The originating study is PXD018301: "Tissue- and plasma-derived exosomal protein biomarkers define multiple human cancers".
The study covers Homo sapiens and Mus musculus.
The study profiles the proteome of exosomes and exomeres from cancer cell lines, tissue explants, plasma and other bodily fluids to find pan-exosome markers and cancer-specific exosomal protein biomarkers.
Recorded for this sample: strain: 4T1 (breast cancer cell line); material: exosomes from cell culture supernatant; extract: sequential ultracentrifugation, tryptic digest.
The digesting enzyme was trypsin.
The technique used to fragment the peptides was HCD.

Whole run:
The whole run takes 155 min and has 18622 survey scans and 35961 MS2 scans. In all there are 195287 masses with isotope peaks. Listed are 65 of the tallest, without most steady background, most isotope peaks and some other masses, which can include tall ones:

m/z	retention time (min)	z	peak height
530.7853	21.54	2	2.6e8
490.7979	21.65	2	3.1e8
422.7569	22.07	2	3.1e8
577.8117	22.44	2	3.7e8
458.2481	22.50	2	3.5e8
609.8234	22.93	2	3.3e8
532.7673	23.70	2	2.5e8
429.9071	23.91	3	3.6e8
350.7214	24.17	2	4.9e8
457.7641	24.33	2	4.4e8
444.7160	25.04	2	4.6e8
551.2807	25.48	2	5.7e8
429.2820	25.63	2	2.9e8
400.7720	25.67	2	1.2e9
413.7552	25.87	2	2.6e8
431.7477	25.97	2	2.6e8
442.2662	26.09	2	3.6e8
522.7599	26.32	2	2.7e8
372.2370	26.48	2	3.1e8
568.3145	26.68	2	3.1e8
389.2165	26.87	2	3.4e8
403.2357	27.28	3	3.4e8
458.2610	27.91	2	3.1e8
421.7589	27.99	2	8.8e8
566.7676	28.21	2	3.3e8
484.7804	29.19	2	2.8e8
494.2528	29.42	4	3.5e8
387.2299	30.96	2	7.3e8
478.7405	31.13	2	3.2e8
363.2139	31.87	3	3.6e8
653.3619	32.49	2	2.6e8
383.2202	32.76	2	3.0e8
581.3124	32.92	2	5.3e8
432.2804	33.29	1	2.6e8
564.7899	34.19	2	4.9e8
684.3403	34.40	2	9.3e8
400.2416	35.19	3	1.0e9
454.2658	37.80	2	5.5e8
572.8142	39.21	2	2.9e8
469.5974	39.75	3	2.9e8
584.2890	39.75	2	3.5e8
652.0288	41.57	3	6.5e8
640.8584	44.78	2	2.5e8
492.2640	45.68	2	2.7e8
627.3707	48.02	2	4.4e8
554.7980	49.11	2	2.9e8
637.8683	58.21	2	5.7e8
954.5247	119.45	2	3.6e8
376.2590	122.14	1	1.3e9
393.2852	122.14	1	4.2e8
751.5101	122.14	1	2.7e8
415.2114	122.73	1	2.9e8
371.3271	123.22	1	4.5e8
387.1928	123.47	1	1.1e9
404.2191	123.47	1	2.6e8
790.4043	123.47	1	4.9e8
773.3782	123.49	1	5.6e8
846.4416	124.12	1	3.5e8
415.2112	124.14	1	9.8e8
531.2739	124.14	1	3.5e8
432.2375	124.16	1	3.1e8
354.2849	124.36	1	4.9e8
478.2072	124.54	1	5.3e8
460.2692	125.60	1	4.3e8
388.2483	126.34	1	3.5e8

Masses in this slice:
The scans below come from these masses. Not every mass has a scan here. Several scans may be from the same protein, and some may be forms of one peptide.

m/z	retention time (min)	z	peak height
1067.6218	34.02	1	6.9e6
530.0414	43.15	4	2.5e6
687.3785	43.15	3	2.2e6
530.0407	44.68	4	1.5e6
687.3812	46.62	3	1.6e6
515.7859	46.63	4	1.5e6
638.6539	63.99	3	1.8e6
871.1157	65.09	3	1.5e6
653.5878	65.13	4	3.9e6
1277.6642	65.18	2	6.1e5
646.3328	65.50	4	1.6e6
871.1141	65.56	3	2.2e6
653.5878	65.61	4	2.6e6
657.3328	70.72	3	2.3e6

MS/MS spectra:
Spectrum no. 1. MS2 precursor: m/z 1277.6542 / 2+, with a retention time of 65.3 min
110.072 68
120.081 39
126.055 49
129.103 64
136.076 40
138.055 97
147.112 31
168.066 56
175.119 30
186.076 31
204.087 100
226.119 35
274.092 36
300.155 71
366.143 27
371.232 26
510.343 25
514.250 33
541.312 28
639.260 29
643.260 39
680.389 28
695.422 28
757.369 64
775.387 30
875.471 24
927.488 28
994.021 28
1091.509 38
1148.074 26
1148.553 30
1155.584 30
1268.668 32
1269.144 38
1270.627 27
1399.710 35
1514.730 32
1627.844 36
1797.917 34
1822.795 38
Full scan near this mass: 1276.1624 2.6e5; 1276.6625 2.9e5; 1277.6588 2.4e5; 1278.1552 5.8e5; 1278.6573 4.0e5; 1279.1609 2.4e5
Leading candidate: LADVDKDGLLDDEEFALANHLIK
Est. probability: 99%
From: EH domain-containing protein 1 (Ehd1, Q9WVK4)
Ions assigned: 110.07 is imm. H, 120.08 is imm. F, 129.10 is y1-18, 147.11 is y1, 300.16 is b3, 510.34 is y4, 514.25 is b5, 695.42 is y6, 757.37 is b7, 927.49 is b9, 1091.51 is b20^2, 1148.07 is b21^2, 1155.58 is b11, 1268.67 is parent-18^2, 1269.14 is parent-17^2, 1270.63 is b12, 1399.71 is y12, 1514.73 is y13, 1627.84 is y14, 1797.92 is y16

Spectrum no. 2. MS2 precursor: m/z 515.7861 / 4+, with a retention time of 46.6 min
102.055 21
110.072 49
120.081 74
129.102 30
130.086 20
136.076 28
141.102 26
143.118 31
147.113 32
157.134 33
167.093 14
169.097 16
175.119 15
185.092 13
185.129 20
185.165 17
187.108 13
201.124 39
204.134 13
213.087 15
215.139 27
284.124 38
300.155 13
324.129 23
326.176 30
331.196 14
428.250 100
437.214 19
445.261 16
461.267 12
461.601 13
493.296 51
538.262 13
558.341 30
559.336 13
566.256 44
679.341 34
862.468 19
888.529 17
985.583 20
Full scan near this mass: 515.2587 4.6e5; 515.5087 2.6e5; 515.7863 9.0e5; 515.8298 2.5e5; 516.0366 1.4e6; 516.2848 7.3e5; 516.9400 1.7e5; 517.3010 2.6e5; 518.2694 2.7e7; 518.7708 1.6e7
Leading candidate: LEGHELPADLPPHLIPPSK
Est. probability: 99%
From: EH domain-containing protein 1 (Ehd1, Q9WVK4)
Ions assigned: 102.06 is imm. E, 110.07 is imm. H, 129.10 is y1-18, 130.09 is y1-17, 141.10 is internal-PA-28, 147.11 is y1, 169.10 is internal-PA, 185.09 is internal-PS, 215.14 is a2, 284.12 is internal-PAD, 300.16 is b3, 324.13 is internal-EGH, 331.20 is y3, 428.25 is y4, 437.21 is b4, 461.27 is y13^3, 461.60 is y13^3+i, 493.30 is y9^2, 538.26 is a5, 558.34 is internal-PPHLI, 566.26 is b5, 679.34 is b6, 888.53 is y8, 985.58 is y9

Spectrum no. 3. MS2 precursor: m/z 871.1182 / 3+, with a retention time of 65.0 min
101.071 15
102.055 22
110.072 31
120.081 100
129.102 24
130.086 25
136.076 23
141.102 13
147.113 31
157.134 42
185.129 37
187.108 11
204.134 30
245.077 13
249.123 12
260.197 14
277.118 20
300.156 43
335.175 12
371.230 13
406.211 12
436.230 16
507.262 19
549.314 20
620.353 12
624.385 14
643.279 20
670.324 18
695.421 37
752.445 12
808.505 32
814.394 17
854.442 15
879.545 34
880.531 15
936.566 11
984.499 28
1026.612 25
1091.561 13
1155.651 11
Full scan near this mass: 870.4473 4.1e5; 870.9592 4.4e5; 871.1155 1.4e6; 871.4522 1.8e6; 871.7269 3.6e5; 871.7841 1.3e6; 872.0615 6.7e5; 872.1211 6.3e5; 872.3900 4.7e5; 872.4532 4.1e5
Leading candidate: LADVDK[+57.0215]DGLLDDEEFALANHLIK
Est. probability: 30%
Also possible: LADVD[+57.0215]KDGLLDDEEFALANHLIK (prob. 20%); LADVDKD[+57.0215]GLLDDEEFALANHLIK (prob. 20%)
The site of the modification is ambiguous.
From: EH domain-containing protein 1 (Ehd1, Q9WVK4), if the peptide is right
Ions assigned for the first candidate: 102.06 is imm. E, 110.07 is imm. H, 120.08 is imm. F, 129.10 is y1-18, 130.09 is y1-17, 147.11 is y1, 157.13 is a2, 185.13 is b2, 245.08 is internal-DE, 249.12 is internal-EF-28, 260.20 is y2, 277.12 is internal-EF, 300.16 is b3, 436.23 is internal-LANH, 624.39 is y5, 695.42 is y6, 808.51 is y7, 814.39 is b7, 879.55 is y8, 984.50 is b9, 1026.61 is y9, 1155.65 is y10

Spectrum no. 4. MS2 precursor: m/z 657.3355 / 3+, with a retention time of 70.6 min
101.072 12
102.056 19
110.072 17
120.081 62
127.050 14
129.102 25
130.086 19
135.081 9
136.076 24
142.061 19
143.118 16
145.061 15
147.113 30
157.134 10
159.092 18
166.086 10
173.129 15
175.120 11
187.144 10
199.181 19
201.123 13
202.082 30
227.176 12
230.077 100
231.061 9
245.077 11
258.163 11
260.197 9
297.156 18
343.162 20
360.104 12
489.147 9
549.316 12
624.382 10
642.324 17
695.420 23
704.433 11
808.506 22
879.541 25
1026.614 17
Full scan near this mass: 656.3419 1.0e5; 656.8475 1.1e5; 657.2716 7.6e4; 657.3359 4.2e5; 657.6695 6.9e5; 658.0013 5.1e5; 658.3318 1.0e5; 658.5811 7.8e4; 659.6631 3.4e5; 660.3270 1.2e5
Leading candidate: [+57.0215]-DGLLDDEEFALANHLIK
Est. probability: 70%
From: EH domain-containing protein 1 (Ehd1, Q9WVK4), if the peptide is right
Ions assigned: 102.06 is imm. E, 110.07 is imm. H, 120.08 is imm. F, 129.10 is y1-18, 130.09 is y1-17, 145.06 is a1, 147.11 is y1, 187.14 is y3^2, 199.18 is internal-LL-28, 202.08 is a2, 227.18 is internal-LL, 230.08 is b2, 231.06 is internal-DD, 245.08 is internal-DE, 260.20 is y2, 343.16 is b3, 360.10 is internal-DDE, 489.15 is internal-DDEE, 624.38 is y5, 695.42 is y6, 808.51 is y7, 879.54 is y8, 1026.61 is y9

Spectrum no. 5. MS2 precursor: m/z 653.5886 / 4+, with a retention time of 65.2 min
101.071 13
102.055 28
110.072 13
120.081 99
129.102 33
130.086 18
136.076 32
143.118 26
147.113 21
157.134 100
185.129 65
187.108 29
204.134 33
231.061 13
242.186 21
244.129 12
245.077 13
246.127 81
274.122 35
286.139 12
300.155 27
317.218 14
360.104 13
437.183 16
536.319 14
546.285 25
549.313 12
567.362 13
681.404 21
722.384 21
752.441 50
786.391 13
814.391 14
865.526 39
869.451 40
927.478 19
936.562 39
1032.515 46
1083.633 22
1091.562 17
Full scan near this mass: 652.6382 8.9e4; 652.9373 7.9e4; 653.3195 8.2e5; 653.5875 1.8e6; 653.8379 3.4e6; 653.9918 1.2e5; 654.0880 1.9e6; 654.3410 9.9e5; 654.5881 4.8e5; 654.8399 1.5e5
Relative to scan 1, this peptide measures about 57.03 Da heavier. Shared peaks include scan 1's b3, b9 and y1. Shifted by that mass: that scan's b7 to 814.39 (b8 here), y4 to 567.36, y6 to 752.44.
Leading candidate: LADVDKDGLLDDEEFALANH[+57.0215]LIK
Est. probability: 55%
Also possible: LADVDKDGLLDDEEFALANHLIK[+57.0215] (prob. 10%)
The site of the modification is ambiguous.
From: EH domain-containing protein 1 (Ehd1, Q9WVK4), if the peptide is right
Ions assigned for the first candidate: 102.06 is imm. E, 110.07 is imm. H, 120.08 is imm. F, 129.10 is y1-18, 130.09 is y1-17, 147.11 is y1, 157.13 is a2, 185.13 is b2, 231.06 is internal-DD, 242.19 is y2-18, 244.13 is internal-DK, 245.08 is internal-DE, 286.14 is internal-ADV, 300.16 is b3, 360.10 is internal-DDE, 567.36 is y4, 681.40 is y5, 752.44 is y6, 786.39 is y13^2, 814.39 is b8, 865.53 is y7, 927.48 is b9, 936.56 is y8, 1083.63 is y9

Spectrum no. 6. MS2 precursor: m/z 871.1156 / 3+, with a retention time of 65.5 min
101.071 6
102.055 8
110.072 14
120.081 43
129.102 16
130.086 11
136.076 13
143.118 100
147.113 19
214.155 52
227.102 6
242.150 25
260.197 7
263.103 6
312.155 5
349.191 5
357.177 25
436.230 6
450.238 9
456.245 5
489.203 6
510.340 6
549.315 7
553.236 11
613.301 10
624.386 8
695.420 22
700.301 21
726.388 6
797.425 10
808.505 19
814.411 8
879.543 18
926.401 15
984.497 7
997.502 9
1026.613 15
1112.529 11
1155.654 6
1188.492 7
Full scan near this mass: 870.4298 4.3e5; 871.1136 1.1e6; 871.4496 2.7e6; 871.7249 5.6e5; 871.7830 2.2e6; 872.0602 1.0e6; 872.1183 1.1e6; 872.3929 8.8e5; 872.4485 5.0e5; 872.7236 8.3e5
Against scan 1, the neutral mass is about 57.03 Da heavier. The peaks in common include that scan's y1, y4 and y6. Shifted by that mass: scan 1's b3 to 357.18, b9 to 984.50.
Leading candidate: [+57.0215]-LADVDKDGLLDDEEFALANHLIK
Est. probability: 70%
From: EH domain-containing protein 1 (Ehd1, Q9WVK4), if the peptide is right
Ions assigned: 102.06 is imm. E, 110.07 is imm. H, 120.08 is imm. F, 129.10 is y1-18, 130.09 is y1-17, 143.12 is a1, 147.11 is y1, 214.16 is a2, 242.15 is b2, 260.20 is y2, 357.18 is b3, 436.23 is internal-LANH, 456.25 is b4, 510.34 is y4, 624.39 is y5, 695.42 is y6, 808.51 is y7, 814.41 is y22^3, 879.54 is y8, 984.50 is b9, 1026.61 is y9, 1155.65 is y10

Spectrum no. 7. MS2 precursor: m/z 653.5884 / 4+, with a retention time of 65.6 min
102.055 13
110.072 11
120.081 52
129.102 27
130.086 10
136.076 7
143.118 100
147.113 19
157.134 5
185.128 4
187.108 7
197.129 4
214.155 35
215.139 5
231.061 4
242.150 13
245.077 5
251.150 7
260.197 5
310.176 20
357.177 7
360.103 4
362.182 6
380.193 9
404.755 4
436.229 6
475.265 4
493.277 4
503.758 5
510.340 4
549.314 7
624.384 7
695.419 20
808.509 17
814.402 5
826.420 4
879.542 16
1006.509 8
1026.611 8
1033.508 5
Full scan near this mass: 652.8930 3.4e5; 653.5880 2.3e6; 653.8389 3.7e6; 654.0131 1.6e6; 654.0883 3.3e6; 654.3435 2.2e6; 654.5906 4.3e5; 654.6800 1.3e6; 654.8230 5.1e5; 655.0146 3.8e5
Compared with scan 1, the neutral mass is about 57.03 Da heavier. Shared peaks include that scan's y1, y4 and y6. Shifted by that mass: that scan's b3 to 357.18, b7 to 814.40.
Leading candidate: [+57.0215]-LADVDKDGLLDDEEFALANHLIK
Est. probability: 65%
From: EH domain-containing protein 1 (Ehd1, Q9WVK4), if the peptide is right
Ions assigned: 102.06 is imm. E, 110.07 is imm. H, 120.08 is imm. F, 129.10 is y1-18, 130.09 is y1-17, 143.12 is a1, 147.11 is y1, 157.13 is internal-AL-28, 185.13 is internal-AL, 214.16 is a2, 231.06 is internal-DD, 242.15 is b2, 245.08 is internal-DE, 251.15 is internal-HL, 260.20 is y2, 357.18 is b3, 360.10 is internal-DDE, 404.76 is y7^2, 436.23 is internal-LANH, 510.34 is y4, 624.38 is y5, 695.42 is y6, 808.51 is y7, 814.40 is b7, 879.54 is y8, 1026.61 is y9

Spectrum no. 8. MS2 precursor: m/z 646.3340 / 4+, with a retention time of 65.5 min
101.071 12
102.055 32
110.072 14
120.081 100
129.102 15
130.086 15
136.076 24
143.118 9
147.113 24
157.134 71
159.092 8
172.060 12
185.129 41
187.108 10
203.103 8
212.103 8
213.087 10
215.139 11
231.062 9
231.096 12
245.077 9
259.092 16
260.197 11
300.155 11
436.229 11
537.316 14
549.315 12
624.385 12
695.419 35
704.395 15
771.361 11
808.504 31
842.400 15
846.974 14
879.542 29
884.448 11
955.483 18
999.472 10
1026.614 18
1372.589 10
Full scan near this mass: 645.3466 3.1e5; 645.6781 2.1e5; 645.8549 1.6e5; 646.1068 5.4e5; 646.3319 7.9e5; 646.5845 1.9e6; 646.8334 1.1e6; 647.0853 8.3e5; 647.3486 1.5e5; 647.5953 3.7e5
Leading candidate: LADVDK[+27.9949]DGLLDDEEFALANHLIK
Est. probability: 50%
From: EH domain-containing protein 1 (Ehd1, Q9WVK4), if the peptide is right
Ions assigned: 102.06 is imm. E, 110.07 is imm. H, 120.08 is imm. F, 129.10 is y1-18, 130.09 is y1-17, 147.11 is y1, 157.13 is a2, 185.13 is b2, 231.06 is internal-DD, 231.10 is internal-EE-28, 245.08 is internal-DE, 259.09 is internal-EE, 260.20 is y2, 300.16 is b3, 436.23 is internal-LANH, 624.39 is y5, 695.42 is y6, 808.50 is y7, 879.54 is y8, 1026.61 is y9

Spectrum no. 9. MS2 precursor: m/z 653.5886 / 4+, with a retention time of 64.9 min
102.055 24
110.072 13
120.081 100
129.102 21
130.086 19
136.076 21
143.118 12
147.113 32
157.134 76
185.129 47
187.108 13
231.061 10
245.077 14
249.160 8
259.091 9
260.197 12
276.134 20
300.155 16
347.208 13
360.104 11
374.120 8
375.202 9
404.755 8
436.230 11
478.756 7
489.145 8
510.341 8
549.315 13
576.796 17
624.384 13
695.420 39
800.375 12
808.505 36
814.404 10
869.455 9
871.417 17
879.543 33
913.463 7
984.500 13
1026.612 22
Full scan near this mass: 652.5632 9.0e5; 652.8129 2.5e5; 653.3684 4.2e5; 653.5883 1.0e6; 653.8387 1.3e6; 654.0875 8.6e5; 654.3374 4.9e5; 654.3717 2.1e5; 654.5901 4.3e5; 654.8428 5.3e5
Leading candidate: LADVDK[+57.0215]DGLLDDEEFALANHLIK
Est. probability: 30%
Also possible: LADVDKD[+57.0215]GLLDDEEFALANHLIK (prob. 20%); LADVD[+57.0215]KDGLLDDEEFALANHLIK (prob. 20%)
The site of the modification is ambiguous.
From: EH domain-containing protein 1 (Ehd1, Q9WVK4), if the peptide is right
Ions assigned for the first candidate: 102.06 is imm. E, 110.07 is imm. H, 120.08 is imm. F, 129.10 is y1-18, 130.09 is y1-17, 147.11 is y1, 157.13 is a2, 185.13 is b2, 231.06 is internal-DD, 245.08 is internal-DE, 259.09 is internal-EE, 260.20 is y2, 300.16 is b3, 360.10 is internal-DDE, 374.12 is internal-DEE, 404.76 is y7^2, 436.23 is internal-LANH, 489.15 is internal-DDEE, 510.34 is y4, 624.38 is y5, 695.42 is y6, 808.51 is y7, 871.42 is b8, 879.54 is y8, 984.50 is b9, 1026.61 is y9

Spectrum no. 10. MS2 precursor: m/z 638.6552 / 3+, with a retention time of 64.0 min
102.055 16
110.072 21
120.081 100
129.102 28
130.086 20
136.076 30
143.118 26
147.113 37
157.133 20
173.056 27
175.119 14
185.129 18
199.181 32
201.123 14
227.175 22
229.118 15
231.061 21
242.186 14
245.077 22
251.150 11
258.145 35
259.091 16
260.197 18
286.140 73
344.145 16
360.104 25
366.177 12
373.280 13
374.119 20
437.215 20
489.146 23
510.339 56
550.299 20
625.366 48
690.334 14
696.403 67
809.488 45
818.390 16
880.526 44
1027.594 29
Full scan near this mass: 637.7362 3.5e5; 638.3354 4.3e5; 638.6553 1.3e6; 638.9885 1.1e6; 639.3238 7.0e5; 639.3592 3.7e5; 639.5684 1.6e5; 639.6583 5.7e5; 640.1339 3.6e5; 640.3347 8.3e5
Leading candidate: DGLLDDEEFALAN[+0.9840]HLIK
Est. probability: 99%
From: EH domain-containing protein 1 (Ehd1, Q9WVK4)
Ions assigned: 102.06 is imm. E, 110.07 is imm. H, 120.08 is imm. F, 129.10 is y1-18, 130.09 is y1-17, 147.11 is y1, 157.13 is internal-AL-28, 173.06 is b2, 185.13 is internal-AL, 199.18 is internal-LL-28, 201.12 is internal-LD-28, 227.18 is internal-LL, 229.12 is internal-LD, 231.06 is internal-DD, 242.19 is y2-18, 245.08 is internal-DE, 251.15 is internal-HL, 258.15 is a3, 259.09 is internal-EE, 260.20 is y2, 286.14 is b3, 344.15 is internal-LDD, 360.10 is internal-DDE, 366.18 is internal-N[+0.9840]HL, 373.28 is y3, 374.12 is internal-DEE, 437.22 is internal-LAN[+0.9840]H, 489.15 is internal-DDEE, 510.34 is y4, 625.37 is y5, 696.40 is y6, 809.49 is y7, 880.53 is y8, 1027.59 is y9

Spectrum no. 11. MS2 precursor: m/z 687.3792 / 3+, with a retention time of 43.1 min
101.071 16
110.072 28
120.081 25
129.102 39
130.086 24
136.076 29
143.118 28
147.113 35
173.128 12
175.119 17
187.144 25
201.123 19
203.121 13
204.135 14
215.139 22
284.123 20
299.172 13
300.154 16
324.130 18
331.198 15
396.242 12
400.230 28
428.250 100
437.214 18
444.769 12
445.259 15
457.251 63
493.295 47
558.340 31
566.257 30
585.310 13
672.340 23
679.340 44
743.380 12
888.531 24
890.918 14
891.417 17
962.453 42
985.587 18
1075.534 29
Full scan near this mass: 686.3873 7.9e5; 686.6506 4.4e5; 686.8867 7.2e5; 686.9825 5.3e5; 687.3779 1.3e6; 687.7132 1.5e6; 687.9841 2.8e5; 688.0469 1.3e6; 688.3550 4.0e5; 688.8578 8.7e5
The same neutral mass as scan 2, in a different charge state, but 4 min earlier. The peaks in common include scan 2's b5, b6, y1, y3, y4, y8, y9 and y9^2.
Leading candidate: LEGHELPADLPPHLIPPSK
Est. probability: 99%
From: EH domain-containing protein 1 (Ehd1, Q9WVK4)
Ions assigned: 110.07 is imm. H, 129.10 is y1-18, 130.09 is y1-17, 147.11 is y1, 215.14 is a2, 284.12 is internal-PAD, 300.15 is b3, 324.13 is internal-EGH, 331.20 is y3, 396.24 is y7^2, 428.25 is y4, 437.21 is b4, 444.77 is y8^2, 445.26 is internal-LPPH, 493.30 is y9^2, 558.34 is internal-PPHLI, 566.26 is b5, 679.34 is b6, 888.53 is y8, 962.45 is b9, 985.59 is y9, 1075.53 is b10

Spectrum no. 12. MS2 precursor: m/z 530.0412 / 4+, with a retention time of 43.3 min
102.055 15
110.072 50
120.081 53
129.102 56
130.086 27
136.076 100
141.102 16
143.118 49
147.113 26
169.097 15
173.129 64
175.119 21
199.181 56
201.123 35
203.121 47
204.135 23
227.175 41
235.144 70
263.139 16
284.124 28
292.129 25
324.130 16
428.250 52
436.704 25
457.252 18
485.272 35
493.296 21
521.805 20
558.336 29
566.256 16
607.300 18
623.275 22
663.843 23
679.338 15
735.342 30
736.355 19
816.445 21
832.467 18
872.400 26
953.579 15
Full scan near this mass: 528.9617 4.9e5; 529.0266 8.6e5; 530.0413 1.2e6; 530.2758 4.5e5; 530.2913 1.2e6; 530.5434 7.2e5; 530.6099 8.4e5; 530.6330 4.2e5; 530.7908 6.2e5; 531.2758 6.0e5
Leading candidate: LEGHELPADLPPH[+57.0215]LIPPSK
Est. probability: 10%
Also possible: [+57.0215]-LEGHELPADLPPHLIPPSK (prob. 5%); LEGHELPAD[+57.0215]LPPHLIPPSK (prob. 5%)
The site of the modification is ambiguous.
From: EH domain-containing protein 1 (Ehd1, Q9WVK4), if the peptide is right
Ions assigned for the first candidate: 102.06 is imm. E, 110.07 is imm. H, 129.10 is y1-18, 130.09 is y1-17, 147.11 is y1, 428.25 is y4, 521.81 is y9^2, 566.26 is b5, 679.34 is b6

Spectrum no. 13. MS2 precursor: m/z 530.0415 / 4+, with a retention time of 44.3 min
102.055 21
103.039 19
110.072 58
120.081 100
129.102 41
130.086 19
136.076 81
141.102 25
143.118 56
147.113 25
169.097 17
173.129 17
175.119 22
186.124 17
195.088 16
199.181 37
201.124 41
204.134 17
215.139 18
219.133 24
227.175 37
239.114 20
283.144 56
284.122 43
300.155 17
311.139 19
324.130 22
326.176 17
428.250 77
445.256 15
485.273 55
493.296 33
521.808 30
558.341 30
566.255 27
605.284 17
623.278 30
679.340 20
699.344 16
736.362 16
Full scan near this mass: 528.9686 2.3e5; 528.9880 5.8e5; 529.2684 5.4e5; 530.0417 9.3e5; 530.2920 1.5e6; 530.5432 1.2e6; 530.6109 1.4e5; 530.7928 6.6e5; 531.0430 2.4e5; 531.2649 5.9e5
Leading candidate: [+57.0215]-LEGHELPADLPPHLIPPSK
Est. probability: 20%
Also possible: LE[+57.0215]GHELPADLPPHLIPPSK (prob. 10%)
The site of the modification is ambiguous.
From: EH domain-containing protein 1 (Ehd1, Q9WVK4), if the peptide is right
Ions assigned for the first candidate: 102.06 is imm. E, 110.07 is imm. H, 129.10 is y1-18, 130.09 is y1-17, 143.12 is a1, 147.11 is y1, 284.12 is internal-PAD, 300.16 is b2, 324.13 is internal-EGH, 428.25 is y4, 445.26 is internal-LPPH, 493.30 is y9^2, 558.34 is internal-PPHLI, 623.28 is b5, 736.36 is b6

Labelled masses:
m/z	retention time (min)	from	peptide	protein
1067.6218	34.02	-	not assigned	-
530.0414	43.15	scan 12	LEGHELPADLPPH[+57.0215]LIPPSK (only a guess)	Ehd1, if the peptide is right
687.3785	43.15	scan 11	LEGHELPADLPPHLIPPSK	Ehd1
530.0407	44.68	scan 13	[+57.0215]-LEGHELPADLPPHLIPPSK (only a guess)	Ehd1, if the peptide is right
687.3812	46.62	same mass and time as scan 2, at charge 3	LEGHELPADLPPHLIPPSK	Ehd1
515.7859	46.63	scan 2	LEGHELPADLPPHLIPPSK	Ehd1
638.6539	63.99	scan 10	DGLLDDEEFALAN[+0.9840]HLIK	Ehd1
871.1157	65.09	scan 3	LADVDK[+57.0215]DGLLDDEEFALANHLIK (only a guess)	Ehd1, if the peptide is right
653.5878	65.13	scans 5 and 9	LADVDKDGLLDDEEFALANH[+57.0215]LIK (uncertain)	Ehd1, if the peptide is right
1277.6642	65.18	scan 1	LADVDKDGLLDDEEFALANHLIK	Ehd1
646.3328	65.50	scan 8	LADVDK[+27.9949]DGLLDDEEFALANHLIK (only a guess)	Ehd1, if the peptide is right
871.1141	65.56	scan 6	[+57.0215]-LADVDKDGLLDDEEFALANHLIK (uncertain)	Ehd1, if the peptide is right
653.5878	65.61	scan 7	[+57.0215]-LADVDKDGLLDDEEFALANHLIK (uncertain)	Ehd1, if the peptide is right
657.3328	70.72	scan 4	[+57.0215]-DGLLDDEEFALANHLIK (uncertain)	Ehd1, if the peptide is right

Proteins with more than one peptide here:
- Scans 1, 2, 10 and 11: 3 peptides of EH domain-containing protein 1 (Ehd1, Q9WVK4). These scans cover residues 487-509 and 512-530 of its 534 residues. Scans 3, 4, 5, 6, 7, 8, 9, 12 and 13 may belong here too.